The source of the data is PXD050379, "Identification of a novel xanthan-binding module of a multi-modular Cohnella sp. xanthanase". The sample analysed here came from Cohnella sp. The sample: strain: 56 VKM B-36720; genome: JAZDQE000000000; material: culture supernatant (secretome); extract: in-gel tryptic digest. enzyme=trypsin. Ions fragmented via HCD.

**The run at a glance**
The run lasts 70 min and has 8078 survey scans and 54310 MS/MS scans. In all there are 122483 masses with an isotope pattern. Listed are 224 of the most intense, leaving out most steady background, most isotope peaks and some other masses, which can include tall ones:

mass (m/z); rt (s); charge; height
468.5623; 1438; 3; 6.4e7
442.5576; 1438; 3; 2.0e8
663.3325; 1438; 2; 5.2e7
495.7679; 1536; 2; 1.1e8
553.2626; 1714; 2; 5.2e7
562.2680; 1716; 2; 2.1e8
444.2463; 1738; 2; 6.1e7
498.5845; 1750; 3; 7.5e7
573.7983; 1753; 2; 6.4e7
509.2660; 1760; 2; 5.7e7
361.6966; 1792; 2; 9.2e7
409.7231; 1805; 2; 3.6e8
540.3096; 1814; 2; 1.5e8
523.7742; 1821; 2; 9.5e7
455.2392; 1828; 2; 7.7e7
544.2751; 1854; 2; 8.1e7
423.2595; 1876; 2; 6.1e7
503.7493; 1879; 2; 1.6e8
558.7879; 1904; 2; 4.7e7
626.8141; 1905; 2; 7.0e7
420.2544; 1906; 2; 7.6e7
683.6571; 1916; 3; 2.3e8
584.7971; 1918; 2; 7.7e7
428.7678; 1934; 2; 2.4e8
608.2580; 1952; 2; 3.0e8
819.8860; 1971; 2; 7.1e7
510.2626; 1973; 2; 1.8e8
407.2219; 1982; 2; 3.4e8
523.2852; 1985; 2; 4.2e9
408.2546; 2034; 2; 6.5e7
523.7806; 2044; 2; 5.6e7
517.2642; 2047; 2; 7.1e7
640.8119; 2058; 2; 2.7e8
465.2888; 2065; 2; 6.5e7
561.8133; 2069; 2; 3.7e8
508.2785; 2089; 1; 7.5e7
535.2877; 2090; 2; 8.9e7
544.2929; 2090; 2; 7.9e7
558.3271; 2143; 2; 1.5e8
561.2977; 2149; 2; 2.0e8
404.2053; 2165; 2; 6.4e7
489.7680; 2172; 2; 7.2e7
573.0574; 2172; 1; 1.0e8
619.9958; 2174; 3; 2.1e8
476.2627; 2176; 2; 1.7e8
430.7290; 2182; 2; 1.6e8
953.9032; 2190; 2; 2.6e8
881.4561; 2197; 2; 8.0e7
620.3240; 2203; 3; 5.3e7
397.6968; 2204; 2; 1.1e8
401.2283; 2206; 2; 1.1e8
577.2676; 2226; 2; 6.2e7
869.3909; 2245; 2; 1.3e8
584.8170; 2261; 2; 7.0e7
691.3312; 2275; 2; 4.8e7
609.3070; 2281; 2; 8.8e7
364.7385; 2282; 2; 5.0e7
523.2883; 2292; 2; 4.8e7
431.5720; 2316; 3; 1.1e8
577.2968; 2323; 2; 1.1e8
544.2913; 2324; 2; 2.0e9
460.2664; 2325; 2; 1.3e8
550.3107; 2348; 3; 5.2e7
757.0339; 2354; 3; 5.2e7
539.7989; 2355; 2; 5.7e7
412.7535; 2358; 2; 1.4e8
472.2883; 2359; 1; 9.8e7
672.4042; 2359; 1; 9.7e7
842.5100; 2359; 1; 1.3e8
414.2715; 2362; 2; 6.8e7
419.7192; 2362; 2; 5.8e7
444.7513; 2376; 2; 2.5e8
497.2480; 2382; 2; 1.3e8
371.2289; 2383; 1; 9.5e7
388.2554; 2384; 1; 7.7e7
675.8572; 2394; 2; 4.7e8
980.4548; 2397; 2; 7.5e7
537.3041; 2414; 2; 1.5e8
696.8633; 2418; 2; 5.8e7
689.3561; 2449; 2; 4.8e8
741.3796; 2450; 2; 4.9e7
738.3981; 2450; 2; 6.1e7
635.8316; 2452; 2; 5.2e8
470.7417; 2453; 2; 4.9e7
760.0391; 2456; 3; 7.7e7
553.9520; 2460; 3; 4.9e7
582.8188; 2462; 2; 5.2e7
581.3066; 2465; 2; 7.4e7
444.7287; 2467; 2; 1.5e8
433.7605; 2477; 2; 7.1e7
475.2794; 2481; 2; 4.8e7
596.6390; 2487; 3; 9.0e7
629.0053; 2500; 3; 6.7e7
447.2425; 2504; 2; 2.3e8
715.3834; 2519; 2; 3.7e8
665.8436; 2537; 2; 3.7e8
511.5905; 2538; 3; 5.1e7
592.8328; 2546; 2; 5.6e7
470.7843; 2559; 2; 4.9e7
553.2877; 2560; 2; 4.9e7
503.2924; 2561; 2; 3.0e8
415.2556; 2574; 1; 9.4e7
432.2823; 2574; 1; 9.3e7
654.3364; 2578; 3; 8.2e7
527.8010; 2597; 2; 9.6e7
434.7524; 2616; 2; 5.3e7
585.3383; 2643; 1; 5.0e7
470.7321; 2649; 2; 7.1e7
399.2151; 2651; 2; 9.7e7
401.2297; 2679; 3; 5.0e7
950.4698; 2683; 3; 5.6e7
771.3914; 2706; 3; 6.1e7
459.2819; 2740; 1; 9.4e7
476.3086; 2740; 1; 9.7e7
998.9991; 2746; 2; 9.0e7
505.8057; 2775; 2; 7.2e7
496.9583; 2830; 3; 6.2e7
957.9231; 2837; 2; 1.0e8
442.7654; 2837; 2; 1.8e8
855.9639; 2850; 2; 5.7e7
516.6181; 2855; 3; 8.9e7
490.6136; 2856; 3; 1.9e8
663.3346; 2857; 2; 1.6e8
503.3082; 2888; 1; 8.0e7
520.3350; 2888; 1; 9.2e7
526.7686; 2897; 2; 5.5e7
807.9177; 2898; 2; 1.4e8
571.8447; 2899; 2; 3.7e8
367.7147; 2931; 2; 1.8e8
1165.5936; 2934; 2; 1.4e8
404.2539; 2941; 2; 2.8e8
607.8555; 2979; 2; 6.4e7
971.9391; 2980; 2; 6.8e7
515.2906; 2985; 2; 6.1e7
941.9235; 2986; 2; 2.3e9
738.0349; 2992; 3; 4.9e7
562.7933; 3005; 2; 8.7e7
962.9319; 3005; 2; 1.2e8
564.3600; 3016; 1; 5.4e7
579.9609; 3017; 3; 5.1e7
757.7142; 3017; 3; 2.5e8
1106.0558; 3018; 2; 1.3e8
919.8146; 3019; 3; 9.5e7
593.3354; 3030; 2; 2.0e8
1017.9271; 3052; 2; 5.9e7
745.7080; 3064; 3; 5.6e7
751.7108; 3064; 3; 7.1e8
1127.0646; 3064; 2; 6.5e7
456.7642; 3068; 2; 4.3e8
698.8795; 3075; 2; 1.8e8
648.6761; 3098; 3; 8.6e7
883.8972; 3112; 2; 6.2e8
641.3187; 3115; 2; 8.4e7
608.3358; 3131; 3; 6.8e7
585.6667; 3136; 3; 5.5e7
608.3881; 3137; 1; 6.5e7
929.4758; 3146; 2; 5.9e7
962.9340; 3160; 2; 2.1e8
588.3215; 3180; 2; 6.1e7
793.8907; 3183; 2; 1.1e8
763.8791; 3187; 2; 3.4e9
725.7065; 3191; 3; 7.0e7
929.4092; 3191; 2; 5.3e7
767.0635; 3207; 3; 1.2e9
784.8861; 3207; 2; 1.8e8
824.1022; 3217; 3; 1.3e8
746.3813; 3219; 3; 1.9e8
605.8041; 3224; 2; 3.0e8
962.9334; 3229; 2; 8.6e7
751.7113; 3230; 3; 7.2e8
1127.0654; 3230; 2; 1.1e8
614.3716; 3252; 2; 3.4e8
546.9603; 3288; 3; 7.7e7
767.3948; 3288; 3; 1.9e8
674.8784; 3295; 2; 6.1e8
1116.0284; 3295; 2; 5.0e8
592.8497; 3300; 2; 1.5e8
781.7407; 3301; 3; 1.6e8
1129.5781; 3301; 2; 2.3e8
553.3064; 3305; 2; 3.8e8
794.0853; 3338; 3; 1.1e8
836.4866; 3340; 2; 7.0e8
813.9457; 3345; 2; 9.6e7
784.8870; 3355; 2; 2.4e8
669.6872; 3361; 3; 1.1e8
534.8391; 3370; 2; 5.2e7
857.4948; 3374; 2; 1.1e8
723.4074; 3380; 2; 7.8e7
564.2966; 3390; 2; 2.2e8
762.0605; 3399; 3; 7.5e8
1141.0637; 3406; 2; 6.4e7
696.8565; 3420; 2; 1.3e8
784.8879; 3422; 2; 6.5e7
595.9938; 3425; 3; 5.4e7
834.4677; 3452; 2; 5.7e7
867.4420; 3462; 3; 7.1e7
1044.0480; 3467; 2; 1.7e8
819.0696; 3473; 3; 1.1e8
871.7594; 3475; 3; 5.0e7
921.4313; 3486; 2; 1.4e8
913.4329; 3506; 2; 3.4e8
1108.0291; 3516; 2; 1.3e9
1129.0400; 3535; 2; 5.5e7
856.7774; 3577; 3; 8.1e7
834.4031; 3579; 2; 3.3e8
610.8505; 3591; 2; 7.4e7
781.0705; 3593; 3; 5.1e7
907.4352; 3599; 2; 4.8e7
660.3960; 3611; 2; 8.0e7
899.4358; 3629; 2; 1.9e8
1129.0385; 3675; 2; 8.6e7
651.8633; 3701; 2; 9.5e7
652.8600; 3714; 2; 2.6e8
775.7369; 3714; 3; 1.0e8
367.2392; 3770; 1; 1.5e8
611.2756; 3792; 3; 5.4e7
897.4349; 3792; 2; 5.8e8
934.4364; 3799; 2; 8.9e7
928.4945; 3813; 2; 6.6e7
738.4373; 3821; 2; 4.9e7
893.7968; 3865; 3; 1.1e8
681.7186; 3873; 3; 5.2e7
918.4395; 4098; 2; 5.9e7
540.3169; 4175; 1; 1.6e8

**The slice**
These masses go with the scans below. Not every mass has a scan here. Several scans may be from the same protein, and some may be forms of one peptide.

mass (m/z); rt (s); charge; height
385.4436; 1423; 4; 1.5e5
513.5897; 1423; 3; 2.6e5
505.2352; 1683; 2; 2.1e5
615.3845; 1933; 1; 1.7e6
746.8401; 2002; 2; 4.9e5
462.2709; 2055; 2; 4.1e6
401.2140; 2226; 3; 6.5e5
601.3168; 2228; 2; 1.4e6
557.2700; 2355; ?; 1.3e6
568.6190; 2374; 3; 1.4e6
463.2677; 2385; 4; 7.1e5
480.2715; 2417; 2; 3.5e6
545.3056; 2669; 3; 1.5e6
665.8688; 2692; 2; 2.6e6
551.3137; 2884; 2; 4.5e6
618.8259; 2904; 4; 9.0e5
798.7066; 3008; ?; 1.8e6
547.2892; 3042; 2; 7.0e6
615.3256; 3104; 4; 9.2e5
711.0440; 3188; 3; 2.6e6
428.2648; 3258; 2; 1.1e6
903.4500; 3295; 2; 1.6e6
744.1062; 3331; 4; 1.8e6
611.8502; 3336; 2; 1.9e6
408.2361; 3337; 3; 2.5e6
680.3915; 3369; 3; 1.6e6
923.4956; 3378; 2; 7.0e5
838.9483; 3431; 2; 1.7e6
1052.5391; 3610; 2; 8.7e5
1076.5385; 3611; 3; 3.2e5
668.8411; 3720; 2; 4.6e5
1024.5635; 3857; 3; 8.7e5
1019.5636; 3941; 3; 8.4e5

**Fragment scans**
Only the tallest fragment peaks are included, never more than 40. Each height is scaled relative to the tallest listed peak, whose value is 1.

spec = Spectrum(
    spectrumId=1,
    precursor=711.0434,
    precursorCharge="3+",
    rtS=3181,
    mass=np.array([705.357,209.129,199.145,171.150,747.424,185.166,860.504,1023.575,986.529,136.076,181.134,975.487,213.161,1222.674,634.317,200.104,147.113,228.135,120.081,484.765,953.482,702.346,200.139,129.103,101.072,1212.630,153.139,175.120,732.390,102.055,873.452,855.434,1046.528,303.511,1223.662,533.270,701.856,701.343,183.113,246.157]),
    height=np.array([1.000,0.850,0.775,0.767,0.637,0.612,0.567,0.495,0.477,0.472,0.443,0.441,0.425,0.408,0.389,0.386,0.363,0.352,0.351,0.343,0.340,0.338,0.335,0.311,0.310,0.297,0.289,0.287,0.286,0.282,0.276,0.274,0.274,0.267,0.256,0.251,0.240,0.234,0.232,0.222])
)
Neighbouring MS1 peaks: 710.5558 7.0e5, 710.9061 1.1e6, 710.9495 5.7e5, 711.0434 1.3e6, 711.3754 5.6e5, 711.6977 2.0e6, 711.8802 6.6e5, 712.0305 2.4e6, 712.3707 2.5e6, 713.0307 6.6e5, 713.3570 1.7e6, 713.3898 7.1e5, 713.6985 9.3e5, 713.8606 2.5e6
Peptide call: ERFPELTIVAGNVATGEATR (90%)
Peak annotations: 102.055 a1 | 120.081 immonium F | 175.120 y1 | 228.135 internal-VAG | 484.765 b8-H2O++ | 533.270 y5 | 634.317 y6 | 705.357 y7 | 855.434 b7-H2O | 873.452 b7 | 975.487 y10 | 986.529 b8 | 1046.528 y11

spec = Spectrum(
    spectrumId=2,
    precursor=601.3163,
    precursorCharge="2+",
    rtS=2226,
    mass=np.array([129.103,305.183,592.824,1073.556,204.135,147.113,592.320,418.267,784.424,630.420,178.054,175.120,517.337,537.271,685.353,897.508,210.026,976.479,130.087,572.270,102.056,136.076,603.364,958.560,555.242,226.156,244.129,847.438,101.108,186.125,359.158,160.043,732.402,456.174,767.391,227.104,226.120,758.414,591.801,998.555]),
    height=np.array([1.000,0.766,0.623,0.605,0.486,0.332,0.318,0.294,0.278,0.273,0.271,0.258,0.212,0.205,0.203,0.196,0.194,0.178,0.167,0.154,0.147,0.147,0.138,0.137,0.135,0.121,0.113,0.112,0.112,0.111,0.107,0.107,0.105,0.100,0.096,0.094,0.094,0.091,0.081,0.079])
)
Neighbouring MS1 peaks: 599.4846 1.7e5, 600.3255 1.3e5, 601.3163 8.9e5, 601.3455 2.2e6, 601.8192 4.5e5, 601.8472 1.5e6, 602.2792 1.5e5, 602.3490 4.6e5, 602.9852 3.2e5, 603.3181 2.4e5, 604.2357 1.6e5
Peptide call: KPEDEPAFIR (99%)
Peak annotations: 101.108 a1 | 102.056 immonium E | 175.120 y1 | 226.156 b2 | 537.271 y9++ | 603.364 y5 | 732.402 y6 | 847.438 y7 | 976.479 y8
Probably co-isolated: KDDNVIVITGK [z=2] - 147.113 y1 | 204.135 y2 | 244.129 b2 | 305.183 y3 | 359.158 b3 | 418.267 y4 | 517.337 y5 | 572.270 b5 | 630.420 y6 | 685.353 b6 | 784.424 b7 | 897.508 b8 | 958.560 y9 | 998.555 b9

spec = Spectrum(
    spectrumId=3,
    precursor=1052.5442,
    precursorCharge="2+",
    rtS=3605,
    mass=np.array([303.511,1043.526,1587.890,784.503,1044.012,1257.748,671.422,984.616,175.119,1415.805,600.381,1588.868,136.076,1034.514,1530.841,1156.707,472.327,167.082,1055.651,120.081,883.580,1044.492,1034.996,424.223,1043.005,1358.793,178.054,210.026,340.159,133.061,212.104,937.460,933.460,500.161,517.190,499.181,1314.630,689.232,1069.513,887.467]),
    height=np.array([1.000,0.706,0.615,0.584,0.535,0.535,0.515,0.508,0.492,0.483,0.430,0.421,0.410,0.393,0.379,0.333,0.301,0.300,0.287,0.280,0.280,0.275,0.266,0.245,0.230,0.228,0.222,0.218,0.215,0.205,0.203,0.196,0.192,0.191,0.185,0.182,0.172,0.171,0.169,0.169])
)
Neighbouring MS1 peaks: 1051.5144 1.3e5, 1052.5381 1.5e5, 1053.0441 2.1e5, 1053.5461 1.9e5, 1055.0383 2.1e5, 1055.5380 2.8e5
Peptide call: TNDDAGDGTTTATVLAQAIIR (75%) / something unlisted (25%)
Peak annotations: 175.119 y1 | 472.327 y4 | 499.181 b5-H2O | 500.161 b5-NH3 | 517.190 b5 | 600.381 y5 | 671.422 y6 | 689.232 b7 | 784.503 y7 | 883.580 y8 | 887.467 y18++ | 984.616 y9 | 1043.526 p-H2O++ | 1044.012 p-NH3++ | 1055.651 y10 | 1156.707 y11 | 1257.748 y12 | 1358.793 y13 | 1415.805 y14 | 1530.841 y15 | 1587.890 y16

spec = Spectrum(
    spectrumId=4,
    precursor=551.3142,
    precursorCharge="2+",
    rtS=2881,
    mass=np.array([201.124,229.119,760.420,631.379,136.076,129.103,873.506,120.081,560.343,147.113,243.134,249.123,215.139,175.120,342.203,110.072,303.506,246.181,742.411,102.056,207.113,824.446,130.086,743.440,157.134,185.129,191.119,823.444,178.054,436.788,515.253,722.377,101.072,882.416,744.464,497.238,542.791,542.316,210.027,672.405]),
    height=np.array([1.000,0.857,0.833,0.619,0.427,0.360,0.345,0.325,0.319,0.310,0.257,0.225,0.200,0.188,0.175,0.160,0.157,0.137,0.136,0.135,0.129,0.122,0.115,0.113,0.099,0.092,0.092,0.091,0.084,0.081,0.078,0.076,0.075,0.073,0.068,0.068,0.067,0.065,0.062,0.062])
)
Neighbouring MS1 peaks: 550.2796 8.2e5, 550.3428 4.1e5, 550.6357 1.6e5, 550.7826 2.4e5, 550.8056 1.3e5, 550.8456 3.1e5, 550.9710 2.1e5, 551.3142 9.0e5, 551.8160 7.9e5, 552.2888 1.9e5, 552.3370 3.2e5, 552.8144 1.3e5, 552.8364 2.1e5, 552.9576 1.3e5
Peptide call: DLIEAGASVVK (99%)
Peak annotations: 102.056 immonium E | 129.103 y1-H2O | 130.086 y1-NH3 | 147.113 y1 | 201.124 a2 | 215.139 internal-IE-CO | 229.119 b2 | 243.134 internal-IE | 246.181 y2 | 342.203 b3 | 560.343 y6 | 631.379 y7 | 742.411 y8-H2O | 760.420 y8 | 873.506 y9

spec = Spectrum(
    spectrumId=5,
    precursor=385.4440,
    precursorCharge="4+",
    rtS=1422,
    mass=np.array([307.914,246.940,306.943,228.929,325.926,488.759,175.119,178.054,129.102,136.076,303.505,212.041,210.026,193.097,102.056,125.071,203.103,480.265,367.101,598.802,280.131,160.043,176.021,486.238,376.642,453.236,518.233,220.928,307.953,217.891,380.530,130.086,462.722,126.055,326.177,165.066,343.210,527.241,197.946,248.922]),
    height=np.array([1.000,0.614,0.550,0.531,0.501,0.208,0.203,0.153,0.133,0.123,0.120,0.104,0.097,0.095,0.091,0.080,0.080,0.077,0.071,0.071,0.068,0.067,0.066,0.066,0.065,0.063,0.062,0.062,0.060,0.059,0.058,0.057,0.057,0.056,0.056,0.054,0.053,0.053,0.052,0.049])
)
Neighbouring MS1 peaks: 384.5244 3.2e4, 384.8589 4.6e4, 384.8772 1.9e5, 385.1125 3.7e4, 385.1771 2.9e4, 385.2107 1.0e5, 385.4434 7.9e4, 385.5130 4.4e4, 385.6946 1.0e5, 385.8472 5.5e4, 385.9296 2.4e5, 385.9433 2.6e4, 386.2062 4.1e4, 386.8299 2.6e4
Peptide call: ENVGYAGRPDHPAR (95%)
Peak annotations: 102.056 a1 | 136.076 immonium Y | 175.119 y1 | 326.177 y9+++ | 343.210 y3 | 380.530 y10+++ | 453.236 y8++ | 480.265 y4 | 488.759 y9++ | 598.802 y11++

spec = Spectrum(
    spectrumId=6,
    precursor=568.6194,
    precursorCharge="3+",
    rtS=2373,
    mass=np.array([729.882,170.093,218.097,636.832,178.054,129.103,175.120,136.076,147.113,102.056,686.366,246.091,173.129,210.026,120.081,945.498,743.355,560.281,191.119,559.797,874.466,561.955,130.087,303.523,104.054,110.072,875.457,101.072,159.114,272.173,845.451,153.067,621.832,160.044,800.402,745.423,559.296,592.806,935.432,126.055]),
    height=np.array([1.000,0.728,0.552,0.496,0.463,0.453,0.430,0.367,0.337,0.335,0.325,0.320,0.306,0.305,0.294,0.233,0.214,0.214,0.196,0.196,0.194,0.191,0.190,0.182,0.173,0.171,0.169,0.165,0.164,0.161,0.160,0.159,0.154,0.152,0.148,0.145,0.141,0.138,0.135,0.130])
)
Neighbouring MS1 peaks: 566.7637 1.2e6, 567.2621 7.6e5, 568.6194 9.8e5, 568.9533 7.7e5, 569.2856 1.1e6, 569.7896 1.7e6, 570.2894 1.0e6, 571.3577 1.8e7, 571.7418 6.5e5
Peptide call: NMSVAQQAEEVDRVK (99%)
Peak annotations: 101.072 immonium Q | 102.056 immonium E | 104.054 immonium M | 129.103 y1-H2O | 130.087 y1-NH3 | 147.113 y1 | 218.097 a2 | 246.091 b2 | 592.806 y10-NH3++ | 636.832 y11++ | 686.366 y12++ | 729.882 y13++ | 745.423 y6 | 874.466 y7 | 945.498 y8

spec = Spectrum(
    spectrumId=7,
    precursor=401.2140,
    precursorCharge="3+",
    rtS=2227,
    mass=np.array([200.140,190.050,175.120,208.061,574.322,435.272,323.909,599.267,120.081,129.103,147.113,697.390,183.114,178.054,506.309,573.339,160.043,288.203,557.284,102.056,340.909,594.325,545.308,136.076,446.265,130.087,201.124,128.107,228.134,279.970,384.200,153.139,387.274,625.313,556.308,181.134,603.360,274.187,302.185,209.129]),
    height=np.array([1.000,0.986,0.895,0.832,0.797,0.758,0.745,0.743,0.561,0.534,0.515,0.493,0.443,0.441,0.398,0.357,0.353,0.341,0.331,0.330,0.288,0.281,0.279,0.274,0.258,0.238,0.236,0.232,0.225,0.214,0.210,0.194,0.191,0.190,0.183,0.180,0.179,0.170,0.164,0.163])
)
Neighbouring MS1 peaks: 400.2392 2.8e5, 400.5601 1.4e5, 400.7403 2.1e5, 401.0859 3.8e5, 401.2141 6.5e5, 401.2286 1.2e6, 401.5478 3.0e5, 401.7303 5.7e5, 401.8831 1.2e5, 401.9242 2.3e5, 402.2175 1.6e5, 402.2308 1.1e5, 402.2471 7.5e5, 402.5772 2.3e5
Peptide call: KPEDEPAFIR (99%)
Peak annotations: 102.056 immonium E | 120.081 immonium F | 175.120 y1 | 209.129 b2-NH3 | 288.203 y2 | 302.185 y5++ | 435.272 y3 | 506.309 y4 | 599.267 b5 | 603.360 y5

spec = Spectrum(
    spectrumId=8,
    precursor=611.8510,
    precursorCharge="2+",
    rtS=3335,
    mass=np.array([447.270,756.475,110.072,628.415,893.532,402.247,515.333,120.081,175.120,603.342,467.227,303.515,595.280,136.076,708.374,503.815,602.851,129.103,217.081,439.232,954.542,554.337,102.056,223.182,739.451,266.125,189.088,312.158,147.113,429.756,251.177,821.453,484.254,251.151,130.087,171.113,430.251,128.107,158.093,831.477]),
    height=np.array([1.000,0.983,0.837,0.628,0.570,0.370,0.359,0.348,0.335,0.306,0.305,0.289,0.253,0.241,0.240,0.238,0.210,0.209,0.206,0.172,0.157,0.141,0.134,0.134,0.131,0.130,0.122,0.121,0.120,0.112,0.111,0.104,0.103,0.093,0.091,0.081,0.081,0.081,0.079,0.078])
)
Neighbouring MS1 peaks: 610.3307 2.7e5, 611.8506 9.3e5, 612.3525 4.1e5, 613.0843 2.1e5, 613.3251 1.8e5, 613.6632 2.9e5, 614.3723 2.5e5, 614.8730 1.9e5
Peptide call: DTLHQLLGGLR (99%)
Peak annotations: 110.072 immonium H | 158.093 y1-NH3 | 171.113 internal-LG | 175.120 y1 | 189.088 a2 | 217.081 b2 | 251.151 internal-LH | 266.125 internal-HQ | 312.158 b3-H2O | 402.247 y4 | 439.232 a4 | 447.270 y8++ | 467.227 b4 | 503.815 y9++ | 515.333 y5 | 554.337 y10++ | 595.280 b5 | 602.851 p-H2O++ | 603.342 p-NH3++ | 628.415 y6 | 708.374 b6 | 739.451 y7-NH3 | 756.475 y7 | 821.453 b7 | 893.532 y8

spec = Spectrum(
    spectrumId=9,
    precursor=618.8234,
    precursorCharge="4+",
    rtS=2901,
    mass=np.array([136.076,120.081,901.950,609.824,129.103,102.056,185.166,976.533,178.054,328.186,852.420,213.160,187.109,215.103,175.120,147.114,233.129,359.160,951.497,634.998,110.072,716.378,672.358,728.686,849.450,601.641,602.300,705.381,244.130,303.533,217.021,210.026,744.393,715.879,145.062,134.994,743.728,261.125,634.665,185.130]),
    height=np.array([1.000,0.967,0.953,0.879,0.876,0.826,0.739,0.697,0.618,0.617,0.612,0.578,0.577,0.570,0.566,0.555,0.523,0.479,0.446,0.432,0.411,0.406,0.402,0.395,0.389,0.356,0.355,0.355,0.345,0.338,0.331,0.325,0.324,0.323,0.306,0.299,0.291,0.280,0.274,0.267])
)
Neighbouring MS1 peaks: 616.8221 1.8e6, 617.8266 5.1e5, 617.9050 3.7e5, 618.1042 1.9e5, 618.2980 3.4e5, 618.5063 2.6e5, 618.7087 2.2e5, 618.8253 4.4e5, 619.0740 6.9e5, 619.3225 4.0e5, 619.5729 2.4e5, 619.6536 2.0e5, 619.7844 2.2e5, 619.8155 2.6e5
Peptide call: SGVDVLVVDSAHGHHIDIVTM[+15.9949]VR (90%)
Peak annotations: 110.072 immonium H | 145.062 b2 | 175.120 y1 | 244.130 b3 | 328.186 internal-DVL | 359.160 b4 | 601.641 y16+++ | 609.824 y10-H2O++ | 634.665 y17+++ | 634.998 y17+++ isotope | 672.358 y18+++ | 705.381 y19+++ | 715.879 y12++ | 716.378 y12++ isotope | 743.728 y20+++ | 849.450 y7 | 852.420 y15++ | 901.950 y16++ | 951.497 y17++

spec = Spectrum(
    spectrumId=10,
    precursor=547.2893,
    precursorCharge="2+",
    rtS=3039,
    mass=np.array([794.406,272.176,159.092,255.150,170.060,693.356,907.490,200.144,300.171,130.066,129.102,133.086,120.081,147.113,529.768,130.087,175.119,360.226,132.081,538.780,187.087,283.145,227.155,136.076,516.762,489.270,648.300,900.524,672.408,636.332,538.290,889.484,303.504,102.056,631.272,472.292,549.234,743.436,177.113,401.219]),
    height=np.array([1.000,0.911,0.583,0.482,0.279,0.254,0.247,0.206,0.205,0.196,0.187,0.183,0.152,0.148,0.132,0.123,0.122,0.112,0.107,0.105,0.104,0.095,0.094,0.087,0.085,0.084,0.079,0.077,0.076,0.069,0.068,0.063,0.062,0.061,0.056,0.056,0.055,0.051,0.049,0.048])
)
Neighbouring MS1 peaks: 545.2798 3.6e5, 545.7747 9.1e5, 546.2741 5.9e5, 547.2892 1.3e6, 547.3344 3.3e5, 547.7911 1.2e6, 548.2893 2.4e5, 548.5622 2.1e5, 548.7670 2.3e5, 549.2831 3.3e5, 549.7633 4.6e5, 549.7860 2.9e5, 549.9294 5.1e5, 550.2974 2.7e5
Peptide call: WLTGFENVK (99%)
Peak annotations: 102.056 immonium E | 120.081 immonium F | 129.102 y1-H2O | 130.087 y1-NH3 | 147.113 y1 | 159.092 immonium W | 272.176 a2 | 300.171 b2 | 360.226 y3 | 401.219 b3 | 489.270 y4 | 538.780 p-NH3++ | 636.332 y5 | 693.356 y6 | 794.406 y7 | 889.484 y8-H2O | 907.490 y8

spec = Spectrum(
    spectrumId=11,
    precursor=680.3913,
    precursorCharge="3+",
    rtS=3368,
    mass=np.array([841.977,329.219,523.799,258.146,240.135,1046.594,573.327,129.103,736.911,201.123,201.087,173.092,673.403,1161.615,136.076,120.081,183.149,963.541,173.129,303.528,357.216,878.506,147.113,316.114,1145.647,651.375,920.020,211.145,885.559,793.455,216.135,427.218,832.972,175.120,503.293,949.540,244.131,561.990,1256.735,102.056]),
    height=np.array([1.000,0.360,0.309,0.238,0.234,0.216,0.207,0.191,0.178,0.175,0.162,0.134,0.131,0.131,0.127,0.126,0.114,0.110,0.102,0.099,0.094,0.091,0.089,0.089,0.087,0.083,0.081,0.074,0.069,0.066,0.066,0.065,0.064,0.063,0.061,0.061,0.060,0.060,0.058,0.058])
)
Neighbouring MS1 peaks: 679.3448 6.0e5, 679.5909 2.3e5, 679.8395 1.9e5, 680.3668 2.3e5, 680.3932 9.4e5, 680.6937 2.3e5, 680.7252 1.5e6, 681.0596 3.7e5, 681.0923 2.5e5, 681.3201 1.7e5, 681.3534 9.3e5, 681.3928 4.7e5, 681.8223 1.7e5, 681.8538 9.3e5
Peptide call: ISGVPITN[+0.9840]EGGKLVGILTNR (90%)
Peak annotations: 102.056 immonium E | 173.129 a2 | 175.120 y1 | 183.149 internal-PI-CO | 201.123 b2 | 211.145 internal-PI | 240.135 b3-H2O | 244.131 internal-SGV | 258.146 b3 | 329.219 a4 | 357.216 b4 | 427.218 internal-PITN[+0.9840] | 503.293 y4 | 673.403 y6 | 736.911 y14++ | 793.455 y15++ | 832.972 y16-H2O++ | 841.977 y16++ | 885.559 y8 | 920.020 y18++ | 963.541 y19++ | 1256.735 y12

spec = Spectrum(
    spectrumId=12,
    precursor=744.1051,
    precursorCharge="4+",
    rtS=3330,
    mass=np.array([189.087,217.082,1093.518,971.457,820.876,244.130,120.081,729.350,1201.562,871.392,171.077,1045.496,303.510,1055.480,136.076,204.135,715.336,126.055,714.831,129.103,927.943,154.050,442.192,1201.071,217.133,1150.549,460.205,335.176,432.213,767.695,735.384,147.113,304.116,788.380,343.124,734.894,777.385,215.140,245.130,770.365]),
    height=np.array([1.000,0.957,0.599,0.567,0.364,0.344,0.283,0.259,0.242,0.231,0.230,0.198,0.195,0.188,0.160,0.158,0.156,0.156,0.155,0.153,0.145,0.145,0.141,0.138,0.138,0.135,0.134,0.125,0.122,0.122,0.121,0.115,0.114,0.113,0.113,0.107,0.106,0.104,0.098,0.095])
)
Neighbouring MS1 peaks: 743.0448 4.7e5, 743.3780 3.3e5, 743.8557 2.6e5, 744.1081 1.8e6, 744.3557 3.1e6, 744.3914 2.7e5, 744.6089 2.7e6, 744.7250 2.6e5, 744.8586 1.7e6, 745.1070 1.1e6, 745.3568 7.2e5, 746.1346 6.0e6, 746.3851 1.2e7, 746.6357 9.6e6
Peptide call: SESGVITNPFSLTPDHHVYDAEELMGK (99%)
Peak annotations: 120.081 immonium F | 129.103 y1-H2O | 136.076 immonium Y | 147.113 y1 | 189.087 a2 | 204.135 y2 | 215.140 internal-IT | 217.082 b2 | 217.133 internal-PF-CO | 244.130 internal-SGV | 245.130 internal-PF | 304.116 b3 | 335.176 y3 | 343.124 b4-H2O | 432.213 a5 | 442.192 b5-H2O | 460.205 b5 | 714.831 y12++ | 715.336 y12++ isotope | 729.350 y19+++ | 770.365 b8-H2O | 777.385 y7 | 788.380 b8 | 820.876 y14++ | 871.392 y15++ | 927.943 y16++ | 971.457 y17++ | 1055.480 y9 | 1093.518 y19++ | 1150.549 y20++ | 1201.071 y21++ | 1201.562 y21++ isotope

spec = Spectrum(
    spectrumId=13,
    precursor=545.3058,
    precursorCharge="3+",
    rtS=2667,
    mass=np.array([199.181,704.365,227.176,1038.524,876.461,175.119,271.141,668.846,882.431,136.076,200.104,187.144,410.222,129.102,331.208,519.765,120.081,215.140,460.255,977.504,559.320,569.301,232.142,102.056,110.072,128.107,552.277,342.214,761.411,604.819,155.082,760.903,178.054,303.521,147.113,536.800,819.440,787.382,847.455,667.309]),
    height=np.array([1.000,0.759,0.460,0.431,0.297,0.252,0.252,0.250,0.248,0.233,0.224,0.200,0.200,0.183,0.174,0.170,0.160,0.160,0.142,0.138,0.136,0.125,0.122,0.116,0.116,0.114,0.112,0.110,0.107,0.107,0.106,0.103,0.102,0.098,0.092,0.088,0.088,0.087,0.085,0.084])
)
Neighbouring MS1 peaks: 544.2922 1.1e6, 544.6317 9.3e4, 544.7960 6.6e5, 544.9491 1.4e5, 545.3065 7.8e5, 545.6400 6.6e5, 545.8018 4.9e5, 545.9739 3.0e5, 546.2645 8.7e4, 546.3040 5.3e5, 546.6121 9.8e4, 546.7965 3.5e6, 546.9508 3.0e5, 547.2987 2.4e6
Peptide call: LLAGAAVGVSKDTFER (99%)
Peak annotations: 102.056 immonium E | 120.081 immonium F | 175.119 y1 | 199.181 a2 | 200.104 internal-AGA | 227.176 b2 | 271.141 internal-AGAA | 519.765 y9++ | 552.277 y4 | 569.301 y10++ | 604.819 y11++ | 667.309 y5 | 668.846 y13++ | 704.365 y14++ | 760.903 y15++ | 761.411 y15++ isotope | 882.431 y7 | 1038.524 y9

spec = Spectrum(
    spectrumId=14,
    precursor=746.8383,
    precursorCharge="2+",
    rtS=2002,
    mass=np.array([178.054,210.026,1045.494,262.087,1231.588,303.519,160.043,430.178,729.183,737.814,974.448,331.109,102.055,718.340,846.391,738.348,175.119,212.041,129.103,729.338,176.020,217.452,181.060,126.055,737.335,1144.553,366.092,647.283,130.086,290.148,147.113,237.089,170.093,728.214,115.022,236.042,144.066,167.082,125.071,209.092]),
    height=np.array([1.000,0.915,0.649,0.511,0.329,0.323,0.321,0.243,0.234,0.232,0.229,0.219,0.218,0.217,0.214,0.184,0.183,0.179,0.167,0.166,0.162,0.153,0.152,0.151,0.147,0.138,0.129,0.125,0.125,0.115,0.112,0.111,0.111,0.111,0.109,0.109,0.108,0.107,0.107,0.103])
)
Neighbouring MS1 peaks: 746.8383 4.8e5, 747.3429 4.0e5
Peptide call: NM[+15.9949]SVAQQAEEVDR (99%)
Peak annotations: 102.055 immonium E | 175.119 y1 | 262.087 b2 | 290.148 y2 | 331.109 b3-H2O | 430.178 b4-H2O | 647.283 b6 | 718.340 y6 | 846.391 b8 | 974.448 y8 | 1045.494 y9 | 1144.553 y10 | 1231.588 y11

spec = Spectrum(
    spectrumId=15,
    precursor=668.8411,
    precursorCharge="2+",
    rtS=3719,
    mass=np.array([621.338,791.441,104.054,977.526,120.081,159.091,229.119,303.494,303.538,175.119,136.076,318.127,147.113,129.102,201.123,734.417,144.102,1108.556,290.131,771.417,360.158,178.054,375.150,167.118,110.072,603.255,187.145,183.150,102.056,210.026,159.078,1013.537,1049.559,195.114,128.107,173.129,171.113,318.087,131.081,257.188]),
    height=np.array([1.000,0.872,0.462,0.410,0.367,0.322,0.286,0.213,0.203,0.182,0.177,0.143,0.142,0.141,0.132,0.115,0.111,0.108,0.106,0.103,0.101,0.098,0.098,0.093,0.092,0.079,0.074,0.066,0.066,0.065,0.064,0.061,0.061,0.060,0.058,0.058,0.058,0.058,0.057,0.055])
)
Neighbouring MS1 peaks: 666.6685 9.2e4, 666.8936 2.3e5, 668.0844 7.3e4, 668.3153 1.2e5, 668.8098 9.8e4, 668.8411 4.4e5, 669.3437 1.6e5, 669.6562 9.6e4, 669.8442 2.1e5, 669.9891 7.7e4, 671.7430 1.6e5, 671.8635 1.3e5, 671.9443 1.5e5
Peptide call: LDMWGLPFTTR (99%)
Peak annotations: 104.054 immonium M | 120.081 immonium F | 159.091 immonium W | 171.113 internal-GL | 175.119 y1 | 201.123 a2 | 229.119 b2 | 290.131 internal-MW-CO | 318.127 internal-MW | 360.158 b3 | 375.150 internal-MWG | 603.255 b5 | 621.338 y5 | 734.417 y6 | 791.441 y7 | 977.526 y8 | 1108.556 y9

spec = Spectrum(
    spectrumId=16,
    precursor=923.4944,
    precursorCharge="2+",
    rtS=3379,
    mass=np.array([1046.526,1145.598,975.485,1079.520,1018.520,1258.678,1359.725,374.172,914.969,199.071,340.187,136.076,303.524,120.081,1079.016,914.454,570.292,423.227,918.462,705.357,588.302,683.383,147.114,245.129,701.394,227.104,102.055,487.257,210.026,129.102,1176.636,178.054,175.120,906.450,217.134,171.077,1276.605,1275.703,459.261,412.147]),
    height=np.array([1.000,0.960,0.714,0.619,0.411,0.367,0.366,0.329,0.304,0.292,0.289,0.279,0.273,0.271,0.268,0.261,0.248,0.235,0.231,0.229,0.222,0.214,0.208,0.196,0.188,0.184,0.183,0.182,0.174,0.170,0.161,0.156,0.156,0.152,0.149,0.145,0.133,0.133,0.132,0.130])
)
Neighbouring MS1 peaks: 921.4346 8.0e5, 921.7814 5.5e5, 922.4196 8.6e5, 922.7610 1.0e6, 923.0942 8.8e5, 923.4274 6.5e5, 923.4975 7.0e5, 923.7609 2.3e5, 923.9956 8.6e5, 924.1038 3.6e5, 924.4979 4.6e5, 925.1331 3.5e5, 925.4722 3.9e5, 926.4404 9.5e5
Against scan 1, this peptide measures about 285.13 Da lighter. The peaks in common include scan 1's y1, y7, y10 and y11. Shifted by that mass: scan 1's b8 to 701.394 (b6 here).
Peptide call: FPELTIVAGNVATGEATR (99%)
Peak annotations: 102.055 immonium E | 120.081 immonium F | 175.120 y1 | 217.134 a2 | 227.104 internal-PE | 245.129 b2 | 340.187 internal-PEL | 374.172 b3 | 459.261 a4 | 487.257 b4 | 570.292 b5-H2O | 588.302 b5 | 683.383 b6-H2O | 701.394 b6 | 705.357 y7 | 914.969 p-NH3++ | 918.462 y9 | 975.485 y10 | 1046.526 y11 | 1145.598 y12 | 1258.678 y13 | 1359.725 y14

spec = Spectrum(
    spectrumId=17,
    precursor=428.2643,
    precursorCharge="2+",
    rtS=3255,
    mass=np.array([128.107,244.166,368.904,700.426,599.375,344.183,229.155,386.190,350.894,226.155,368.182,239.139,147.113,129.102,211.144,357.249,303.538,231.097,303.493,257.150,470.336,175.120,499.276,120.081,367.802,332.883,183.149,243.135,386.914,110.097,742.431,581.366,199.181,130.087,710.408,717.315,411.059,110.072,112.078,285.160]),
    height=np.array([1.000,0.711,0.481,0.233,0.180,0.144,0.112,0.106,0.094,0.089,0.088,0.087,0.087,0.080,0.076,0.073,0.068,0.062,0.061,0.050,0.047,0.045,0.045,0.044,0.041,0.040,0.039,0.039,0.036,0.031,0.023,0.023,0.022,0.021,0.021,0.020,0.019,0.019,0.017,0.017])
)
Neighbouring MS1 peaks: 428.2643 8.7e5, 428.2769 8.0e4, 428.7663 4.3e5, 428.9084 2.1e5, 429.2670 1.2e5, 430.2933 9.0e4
Peptide call: [+42.0106]-LTELLPK (85%) / something unlisted (15%)
Peak annotations: 128.107 a1 | 129.102 y1-H2O | 130.087 y1-NH3 | 147.113 y1 | 183.149 internal-LP-CO | 211.144 internal-LP | 226.155 y2-H2O | 229.155 a2 | 231.097 internal-TE | 239.139 b2-H2O | 243.135 internal-EL | 244.166 y2 | 257.150 b2 | 344.183 internal-TEL | 357.249 y3 | 368.182 b3-H2O | 386.190 b3 | 470.336 y4 | 499.276 b4 | 581.366 y5-H2O | 599.375 y5 | 700.426 y6

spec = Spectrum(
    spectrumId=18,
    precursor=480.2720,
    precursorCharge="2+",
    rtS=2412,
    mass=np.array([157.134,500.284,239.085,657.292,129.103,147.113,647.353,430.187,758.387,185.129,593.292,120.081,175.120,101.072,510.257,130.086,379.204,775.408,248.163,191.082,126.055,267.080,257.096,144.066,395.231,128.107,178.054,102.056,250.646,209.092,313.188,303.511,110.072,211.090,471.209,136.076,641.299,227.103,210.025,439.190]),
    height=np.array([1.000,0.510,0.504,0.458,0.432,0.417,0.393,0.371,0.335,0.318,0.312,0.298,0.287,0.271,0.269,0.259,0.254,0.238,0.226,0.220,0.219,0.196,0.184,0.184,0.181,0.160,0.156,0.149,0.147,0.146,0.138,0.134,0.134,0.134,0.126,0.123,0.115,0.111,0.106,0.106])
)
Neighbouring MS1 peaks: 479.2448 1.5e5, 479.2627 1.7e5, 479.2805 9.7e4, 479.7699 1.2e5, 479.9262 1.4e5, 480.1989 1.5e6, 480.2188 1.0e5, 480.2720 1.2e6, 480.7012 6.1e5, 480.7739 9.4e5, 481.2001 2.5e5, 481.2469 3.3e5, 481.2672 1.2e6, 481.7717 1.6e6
Peptide call: AIQFPNAAK (98%)
Peak annotations: 101.072 immonium Q | 120.081 immonium F | 129.103 y1-H2O | 130.086 y1-NH3 | 147.113 y1 | 157.134 a2 | 185.129 b2 | 250.646 y5++ | 313.188 b3 | 500.284 y5 | 647.353 y6 | 758.387 y7-NH3 | 775.408 y7

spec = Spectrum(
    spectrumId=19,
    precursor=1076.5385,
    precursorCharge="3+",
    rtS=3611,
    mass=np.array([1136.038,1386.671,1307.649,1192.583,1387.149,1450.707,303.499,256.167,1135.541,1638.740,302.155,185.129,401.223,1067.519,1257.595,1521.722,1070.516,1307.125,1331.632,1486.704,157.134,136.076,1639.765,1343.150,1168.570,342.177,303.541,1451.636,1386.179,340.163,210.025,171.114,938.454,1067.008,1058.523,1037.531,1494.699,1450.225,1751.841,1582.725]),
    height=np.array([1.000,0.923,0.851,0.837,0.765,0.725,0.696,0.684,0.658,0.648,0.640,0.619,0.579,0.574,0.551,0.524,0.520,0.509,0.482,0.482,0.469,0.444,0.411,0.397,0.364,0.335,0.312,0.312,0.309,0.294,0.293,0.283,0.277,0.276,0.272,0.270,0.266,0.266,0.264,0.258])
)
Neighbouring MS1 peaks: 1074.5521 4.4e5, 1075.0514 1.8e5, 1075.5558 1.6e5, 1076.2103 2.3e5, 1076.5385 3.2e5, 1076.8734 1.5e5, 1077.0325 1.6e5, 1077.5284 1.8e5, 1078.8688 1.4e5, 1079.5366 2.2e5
Peptide call: AIAAGASAVMLGSLFAGTEESPGESEIYQ[+0.9840]GRR as its M+1 isotope (70%) / AIAAGASAVMLGSLFAGTEESPGESEIYQGRR as its M+2 isotope (20%)
Peak annotations under the best match: 136.076 immonium Y | 157.134 a2 | 171.114 internal-AV | 185.129 b2 | 256.167 b3 | 302.155 internal-AVM | 401.223 internal-VMLG | 1070.516 p-NH3+++ | 1136.038 y21++ | 1192.583 y22++ | 1307.649 y24++ | 1343.150 y25++ | 1386.671 y26++ | 1450.707 y28++ | 1521.722 y30++

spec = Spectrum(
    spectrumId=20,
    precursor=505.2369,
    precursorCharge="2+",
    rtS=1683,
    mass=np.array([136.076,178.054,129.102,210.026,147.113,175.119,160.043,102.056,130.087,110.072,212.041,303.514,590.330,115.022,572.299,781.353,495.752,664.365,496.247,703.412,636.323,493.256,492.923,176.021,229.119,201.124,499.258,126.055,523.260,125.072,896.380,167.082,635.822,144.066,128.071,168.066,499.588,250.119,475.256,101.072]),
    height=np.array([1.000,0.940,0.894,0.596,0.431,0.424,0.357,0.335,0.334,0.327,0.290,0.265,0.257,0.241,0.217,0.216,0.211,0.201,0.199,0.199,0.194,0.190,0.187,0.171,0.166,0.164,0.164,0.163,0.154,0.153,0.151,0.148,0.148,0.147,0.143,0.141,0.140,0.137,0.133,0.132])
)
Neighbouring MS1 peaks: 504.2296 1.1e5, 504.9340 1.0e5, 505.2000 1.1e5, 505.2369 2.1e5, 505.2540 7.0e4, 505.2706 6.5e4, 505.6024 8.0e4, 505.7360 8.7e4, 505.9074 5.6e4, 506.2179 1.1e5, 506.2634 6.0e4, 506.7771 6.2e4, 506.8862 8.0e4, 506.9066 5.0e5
Peptide call: LDEEAYNR (95%)
Peak annotations: 102.056 immonium E | 136.076 immonium Y | 175.119 y1 | 201.124 a2 | 229.119 b2 | 523.260 y4 | 781.353 y6 | 896.380 y7

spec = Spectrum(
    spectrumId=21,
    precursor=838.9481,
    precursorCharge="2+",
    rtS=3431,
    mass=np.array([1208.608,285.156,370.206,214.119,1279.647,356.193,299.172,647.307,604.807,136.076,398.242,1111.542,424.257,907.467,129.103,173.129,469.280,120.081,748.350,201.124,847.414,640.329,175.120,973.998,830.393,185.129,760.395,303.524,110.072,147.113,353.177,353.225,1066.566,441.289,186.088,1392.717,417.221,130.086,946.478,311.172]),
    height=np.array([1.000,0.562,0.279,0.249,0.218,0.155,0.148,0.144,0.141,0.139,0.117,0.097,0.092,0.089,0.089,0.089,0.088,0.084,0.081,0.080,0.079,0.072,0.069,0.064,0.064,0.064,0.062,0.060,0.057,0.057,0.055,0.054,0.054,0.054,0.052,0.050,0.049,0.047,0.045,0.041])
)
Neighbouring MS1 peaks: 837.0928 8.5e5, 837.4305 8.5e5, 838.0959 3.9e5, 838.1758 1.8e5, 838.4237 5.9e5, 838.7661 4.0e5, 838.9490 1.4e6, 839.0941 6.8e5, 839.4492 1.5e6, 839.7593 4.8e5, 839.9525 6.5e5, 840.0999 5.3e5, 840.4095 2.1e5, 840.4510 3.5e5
Peptide call: VNAIAPGFFLTEQNR (50%) / VNALAPGFFLTEQNR (50%)
Peak annotations under the best match: 120.081 immonium F | 175.120 y1 | 185.129 internal-AI | 186.088 internal-NA | 214.119 b2 | 285.156 b3 | 299.172 internal-NAI | 370.206 internal-NAIA | 398.242 b4 | 417.221 y3 | 469.280 b5 | 604.807 y10++ | 640.329 y11++ | 647.307 y5 | 760.395 y6 | 907.467 y7 | 1111.542 y9 | 1208.608 y10 | 1279.647 y11 | 1392.717 y12

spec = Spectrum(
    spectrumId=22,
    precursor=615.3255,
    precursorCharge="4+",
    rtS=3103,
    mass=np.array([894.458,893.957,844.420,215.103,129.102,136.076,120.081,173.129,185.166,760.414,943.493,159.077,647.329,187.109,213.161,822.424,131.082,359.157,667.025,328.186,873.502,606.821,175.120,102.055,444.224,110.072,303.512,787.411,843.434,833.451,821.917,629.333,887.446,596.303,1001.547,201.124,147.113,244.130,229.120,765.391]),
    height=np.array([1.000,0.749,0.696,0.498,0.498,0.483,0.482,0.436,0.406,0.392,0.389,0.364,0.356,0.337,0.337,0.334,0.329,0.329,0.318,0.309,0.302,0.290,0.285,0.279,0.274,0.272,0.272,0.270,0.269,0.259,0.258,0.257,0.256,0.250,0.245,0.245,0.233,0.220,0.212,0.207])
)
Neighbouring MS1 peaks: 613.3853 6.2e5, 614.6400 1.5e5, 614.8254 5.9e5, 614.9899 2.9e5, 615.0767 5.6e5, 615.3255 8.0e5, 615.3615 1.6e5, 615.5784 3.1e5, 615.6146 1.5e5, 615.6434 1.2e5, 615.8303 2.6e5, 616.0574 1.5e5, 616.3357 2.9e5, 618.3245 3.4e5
Peptide call: SGVDVLVVDSAHGHHIDIVTMVR as its M+2 isotope (90%)
Peak annotations: 110.072 immonium H | 175.120 y1 | 244.130 b3 | 328.186 internal-DVL | 359.157 b4 | 596.303 y16+++ | 629.333 y17+++ | 667.025 y18+++ | 833.451 y7 | 844.420 y15++ | 893.957 y16++ | 894.458 y16++ isotope | 943.493 y17++

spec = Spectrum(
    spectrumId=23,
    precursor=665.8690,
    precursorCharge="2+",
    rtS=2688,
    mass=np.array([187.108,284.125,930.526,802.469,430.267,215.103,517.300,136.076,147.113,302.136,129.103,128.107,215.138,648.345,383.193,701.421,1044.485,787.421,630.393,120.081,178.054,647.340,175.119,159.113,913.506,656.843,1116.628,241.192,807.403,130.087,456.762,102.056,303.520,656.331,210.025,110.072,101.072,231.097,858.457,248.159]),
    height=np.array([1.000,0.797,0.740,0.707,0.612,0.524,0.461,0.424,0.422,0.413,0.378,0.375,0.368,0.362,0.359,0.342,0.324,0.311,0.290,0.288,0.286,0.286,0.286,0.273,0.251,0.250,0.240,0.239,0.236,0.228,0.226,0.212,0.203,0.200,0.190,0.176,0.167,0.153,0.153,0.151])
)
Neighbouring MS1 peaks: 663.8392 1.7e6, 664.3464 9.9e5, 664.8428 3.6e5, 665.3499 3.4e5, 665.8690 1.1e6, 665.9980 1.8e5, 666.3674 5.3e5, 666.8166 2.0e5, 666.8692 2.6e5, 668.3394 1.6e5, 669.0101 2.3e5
Peptide call: DVSVQTALSPSVK (99%)
Peak annotations: 101.072 immonium Q | 129.103 y1-H2O | 130.087 y1-NH3 | 147.113 y1 | 187.108 a2 | 215.103 b2 | 284.125 b3-H2O | 302.136 b3 | 383.193 b4-H2O | 430.267 y4 | 456.762 y9-H2O++ | 517.300 y5 | 701.421 y7 | 802.469 y8 | 913.506 y9-NH3 | 930.526 y9 | 1116.628 y11

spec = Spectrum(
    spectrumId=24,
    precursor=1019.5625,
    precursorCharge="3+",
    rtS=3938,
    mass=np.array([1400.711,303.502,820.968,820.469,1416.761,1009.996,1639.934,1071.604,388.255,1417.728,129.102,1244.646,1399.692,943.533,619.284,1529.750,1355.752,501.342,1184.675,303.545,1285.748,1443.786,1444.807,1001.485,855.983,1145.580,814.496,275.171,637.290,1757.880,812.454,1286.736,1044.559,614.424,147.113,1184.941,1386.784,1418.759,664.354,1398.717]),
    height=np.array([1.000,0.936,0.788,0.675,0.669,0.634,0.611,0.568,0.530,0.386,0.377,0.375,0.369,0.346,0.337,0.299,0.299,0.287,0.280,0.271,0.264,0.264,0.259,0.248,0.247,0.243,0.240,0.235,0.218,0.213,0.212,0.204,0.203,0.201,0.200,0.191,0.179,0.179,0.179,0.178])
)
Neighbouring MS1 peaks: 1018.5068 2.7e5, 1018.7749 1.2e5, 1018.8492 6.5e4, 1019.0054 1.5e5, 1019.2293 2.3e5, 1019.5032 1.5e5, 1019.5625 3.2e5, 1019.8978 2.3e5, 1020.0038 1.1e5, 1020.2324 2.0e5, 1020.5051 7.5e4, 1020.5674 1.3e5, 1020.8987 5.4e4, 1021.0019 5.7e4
Peptide call: IKEVMTSENLVTAPVGTTLQEAELLLQK as its M+1 isotope (99%)
Peak annotations: 129.102 y1-H2O | 147.113 y1 | 275.171 y2 | 388.255 y3 | 501.342 y4 | 614.424 y5 | 664.354 b12-H2O++ | 814.496 y7 | 820.469 y15++ | 820.968 y15++ isotope | 855.983 y16++ | 943.533 y8 | 1071.604 y9 | 1145.580 b10 | 1184.675 y10 | 1244.646 b11 | 1285.748 y11 | 1386.784 y12 | 1398.717 b13-H2O | 1399.692 b13-NH3 | 1416.761 b13 | 1443.786 y13 | 1639.934 y15

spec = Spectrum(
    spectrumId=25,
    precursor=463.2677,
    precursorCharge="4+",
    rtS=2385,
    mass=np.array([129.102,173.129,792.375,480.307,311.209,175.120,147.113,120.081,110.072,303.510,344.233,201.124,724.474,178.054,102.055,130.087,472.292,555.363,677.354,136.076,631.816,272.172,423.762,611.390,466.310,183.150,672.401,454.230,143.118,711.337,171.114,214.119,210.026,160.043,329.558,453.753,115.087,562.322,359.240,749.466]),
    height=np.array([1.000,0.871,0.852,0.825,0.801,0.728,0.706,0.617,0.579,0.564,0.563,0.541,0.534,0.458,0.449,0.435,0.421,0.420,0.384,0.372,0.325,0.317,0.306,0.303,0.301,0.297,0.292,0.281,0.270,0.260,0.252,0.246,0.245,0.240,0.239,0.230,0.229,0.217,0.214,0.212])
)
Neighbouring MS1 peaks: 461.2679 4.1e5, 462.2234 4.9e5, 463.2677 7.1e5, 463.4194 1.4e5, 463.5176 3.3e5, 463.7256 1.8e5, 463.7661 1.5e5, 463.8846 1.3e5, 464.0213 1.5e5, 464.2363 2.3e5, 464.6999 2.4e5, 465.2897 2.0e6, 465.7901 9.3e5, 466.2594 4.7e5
Peptide call: HKIEKLPLVDDSNTLK (90%)
Peak annotations: 102.055 immonium E | 110.072 immonium H | 129.102 y1-H2O | 130.087 y1-NH3 | 147.113 y1 | 423.762 b7++ | 480.307 b8++ | 562.322 y5 | 677.354 y6 | 749.466 b6 | 792.375 y7

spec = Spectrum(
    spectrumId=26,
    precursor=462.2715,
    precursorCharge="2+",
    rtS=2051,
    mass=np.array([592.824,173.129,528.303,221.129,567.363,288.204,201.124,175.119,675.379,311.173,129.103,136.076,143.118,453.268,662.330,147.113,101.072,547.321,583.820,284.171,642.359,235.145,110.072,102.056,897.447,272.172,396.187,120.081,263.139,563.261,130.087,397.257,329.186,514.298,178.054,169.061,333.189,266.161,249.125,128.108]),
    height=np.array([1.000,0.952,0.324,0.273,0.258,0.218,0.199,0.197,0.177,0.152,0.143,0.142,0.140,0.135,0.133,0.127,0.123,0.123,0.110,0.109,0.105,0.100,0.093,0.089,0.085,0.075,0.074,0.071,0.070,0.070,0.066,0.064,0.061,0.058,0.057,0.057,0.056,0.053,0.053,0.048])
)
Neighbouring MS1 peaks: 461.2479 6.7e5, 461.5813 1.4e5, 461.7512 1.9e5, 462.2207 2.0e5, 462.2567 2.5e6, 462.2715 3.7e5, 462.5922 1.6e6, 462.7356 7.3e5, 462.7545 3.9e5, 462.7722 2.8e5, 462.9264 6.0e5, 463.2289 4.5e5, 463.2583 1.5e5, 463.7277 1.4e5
Peptide call: EGGIGIIHK (99%)
Peak annotations: 102.056 a1 | 110.072 immonium H | 129.103 y1-H2O | 130.087 y1-NH3 | 147.113 y1 | 169.061 b2-H2O | 266.161 y2-H2O | 284.171 y2 | 396.187 b5-H2O | 397.257 y3 | 453.268 p-H2O++ | 567.363 y5

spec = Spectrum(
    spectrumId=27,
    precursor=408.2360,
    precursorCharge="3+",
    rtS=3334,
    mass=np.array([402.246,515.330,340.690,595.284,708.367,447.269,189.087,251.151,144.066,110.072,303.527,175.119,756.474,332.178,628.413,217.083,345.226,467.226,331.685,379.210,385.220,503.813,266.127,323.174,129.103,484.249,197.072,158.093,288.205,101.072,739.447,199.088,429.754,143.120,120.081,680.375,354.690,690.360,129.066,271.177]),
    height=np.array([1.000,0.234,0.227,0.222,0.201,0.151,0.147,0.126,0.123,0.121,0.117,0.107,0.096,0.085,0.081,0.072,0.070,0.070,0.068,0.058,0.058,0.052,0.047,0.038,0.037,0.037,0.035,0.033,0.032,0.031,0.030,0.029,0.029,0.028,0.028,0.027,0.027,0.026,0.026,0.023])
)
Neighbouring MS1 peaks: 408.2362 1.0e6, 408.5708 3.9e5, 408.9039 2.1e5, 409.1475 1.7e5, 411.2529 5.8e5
The same neutral mass as scan 8, in a different charge state and at about the same time. The peaks in common include scan 8's b6, y1, y4, y5, y6, y7, y8++ and y9++.
Peptide call: DTLHQLLGGLR (99%)
Peak annotations: 101.072 immonium Q | 110.072 immonium H | 158.093 y1-NH3 | 175.119 y1 | 189.087 a2 | 217.083 b2 | 251.151 internal-LH | 266.127 internal-HQ | 271.177 y2-NH3 | 288.205 y2 | 345.226 y3 | 354.690 b6++ | 379.210 internal-LHQ | 385.220 y4-NH3 | 402.246 y4 | 447.269 y8++ | 467.226 b4 | 503.813 y9++ | 515.330 y5 | 595.284 b5 | 628.413 y6 | 680.375 a6 | 690.360 b6-H2O | 708.367 b6 | 739.447 y7-NH3 | 756.474 y7

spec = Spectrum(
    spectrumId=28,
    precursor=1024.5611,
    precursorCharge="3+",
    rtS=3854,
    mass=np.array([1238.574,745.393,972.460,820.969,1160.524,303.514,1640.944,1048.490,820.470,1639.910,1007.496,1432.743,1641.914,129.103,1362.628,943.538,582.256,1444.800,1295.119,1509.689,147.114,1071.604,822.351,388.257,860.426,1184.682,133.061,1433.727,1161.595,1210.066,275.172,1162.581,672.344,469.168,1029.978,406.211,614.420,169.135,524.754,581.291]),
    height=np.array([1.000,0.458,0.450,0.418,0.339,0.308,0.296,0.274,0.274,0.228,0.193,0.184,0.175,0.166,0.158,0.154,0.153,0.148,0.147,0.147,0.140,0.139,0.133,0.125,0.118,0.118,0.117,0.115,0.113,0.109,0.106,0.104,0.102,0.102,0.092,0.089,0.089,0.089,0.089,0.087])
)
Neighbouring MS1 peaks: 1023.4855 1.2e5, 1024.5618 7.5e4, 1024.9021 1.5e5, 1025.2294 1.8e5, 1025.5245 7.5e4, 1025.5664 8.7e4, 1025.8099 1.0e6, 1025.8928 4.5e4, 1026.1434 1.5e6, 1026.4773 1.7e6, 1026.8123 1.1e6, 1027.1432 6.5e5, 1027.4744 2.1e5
Peptide call: IKEVM[+15.9949]TSENLVTAPVGTTLQEAELLLQK (90%)
Peak annotations: 129.103 y1-H2O | 147.114 y1 | 275.172 y2 | 388.257 y3 | 524.754 b9++ | 581.291 b10++ | 614.420 y5 | 672.344 b12-H2O++ | 820.470 y15++ | 820.969 y15++ isotope | 943.538 y8 | 1048.490 b9 | 1071.604 y9 | 1161.595 b10 | 1184.682 y10 | 1432.743 b13 | 1639.910 y15

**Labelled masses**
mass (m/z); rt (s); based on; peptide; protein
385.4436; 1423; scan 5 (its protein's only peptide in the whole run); ENVGYAGRPDHPAR; galT (rests on one peptide)
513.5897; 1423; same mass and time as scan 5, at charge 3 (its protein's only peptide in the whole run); ENVGYAGRPDHPAR; galT (rests on one peptide)
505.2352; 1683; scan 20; LDEEAYNR; rnr
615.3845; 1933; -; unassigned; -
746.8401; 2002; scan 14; NM[+15.9949]SVAQQAEEVDR; guaB
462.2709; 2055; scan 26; EGGIGIIHK; guaB
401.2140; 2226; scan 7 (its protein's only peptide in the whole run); KPEDEPAFIR; DJ-1/PfpI/YhbO family deglycase/protease (A0ABT6TP51) (rests on one peptide)
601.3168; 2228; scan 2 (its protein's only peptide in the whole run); KPEDEPAFIR; DJ-1/PfpI/YhbO family deglycase/protease (A0ABT6TP51) (rests on one peptide)
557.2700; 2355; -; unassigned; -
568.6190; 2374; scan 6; NMSVAQQAEEVDRVK; guaB
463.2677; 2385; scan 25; HKIEKLPLVDDSNTLK; guaB
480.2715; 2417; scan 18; AIQFPNAAK; guaB
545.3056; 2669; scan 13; LLAGAAVGVSKDTFER; guaB
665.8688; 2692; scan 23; DVSVQTALSPSVK; guaB
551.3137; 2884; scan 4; DLIEAGASVVK; guaB
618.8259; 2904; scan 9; SGVDVLVVDSAHGHHIDIVTM[+15.9949]VR; guaB
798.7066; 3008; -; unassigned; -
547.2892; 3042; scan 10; WLTGFENVK; carbonic anhydrase (A0ABT6TFV2)
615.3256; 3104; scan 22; SGVDVLVVDSAHGHHIDIVTMVR as its M+2 isotope; guaB
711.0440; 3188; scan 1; ERFPELTIVAGNVATGEATR; guaB
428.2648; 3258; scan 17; [+42.0106]-LTELLPK; carbonic anhydrase (A0ABT6TFV2)
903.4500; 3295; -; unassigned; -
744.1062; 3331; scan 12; SESGVITNPFSLTPDHHVYDAEELMGK; a variant or close relative of guaB
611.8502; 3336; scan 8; DTLHQLLGGLR; guaB
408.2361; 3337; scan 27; DTLHQLLGGLR; guaB
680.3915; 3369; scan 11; ISGVPITN[+0.9840]EGGKLVGILTNR; guaB
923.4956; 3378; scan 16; FPELTIVAGNVATGEATR; guaB
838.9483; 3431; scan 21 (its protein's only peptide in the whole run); VNAIAPGFFLTEQNR (I or L uncertain); NAD(P)-dependent dehydrogenase (Short-subunit alcohol dehydrogenase family) (A0A3D9KSW7) (rests on one peptide)
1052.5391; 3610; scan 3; TNDDAGDGTTTATVLAQAIIR (uncertain); -
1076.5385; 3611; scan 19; AIAAGASAVMLGSLFAGTEESPGESEIYQ[+0.9840]GRR as its M+1 isotope (uncertain); guaB
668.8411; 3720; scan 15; LDMWGLPFTTR; rnr
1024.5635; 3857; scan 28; IKEVM[+15.9949]TSENLVTAPVGTTLQEAELLLQK; guaB
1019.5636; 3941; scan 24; IKEVMTSENLVTAPVGTTLQEAELLLQK as its M+1 isotope; guaB

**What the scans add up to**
- Scans 1, 4, 6, 8, 9, 11, 12, 13, 14, 16, 18, 19, 22, 23, 24, 25, 26, 27 and 28: 16 peptides of Inosine-5'-monophosphate dehydrogenase (guaB, A0ABT6TR57, Cohnella hashimotonis) or of its close relatives.
- Scans 10 and 17: 2 peptides of carbonic anhydrase (KB449_11485, A0ABT6TFV2, Cohnella hashimotonis). These scans cover residues 43-49 and 136-144 of its 199 residues.
- Scans 15 and 20: 2 peptides of Ribonuclease R (rnr, A0ABT6TPK6, Cohnella hashimotonis). These scans cover residues 304-311 and 901-911 of its 1048 residues.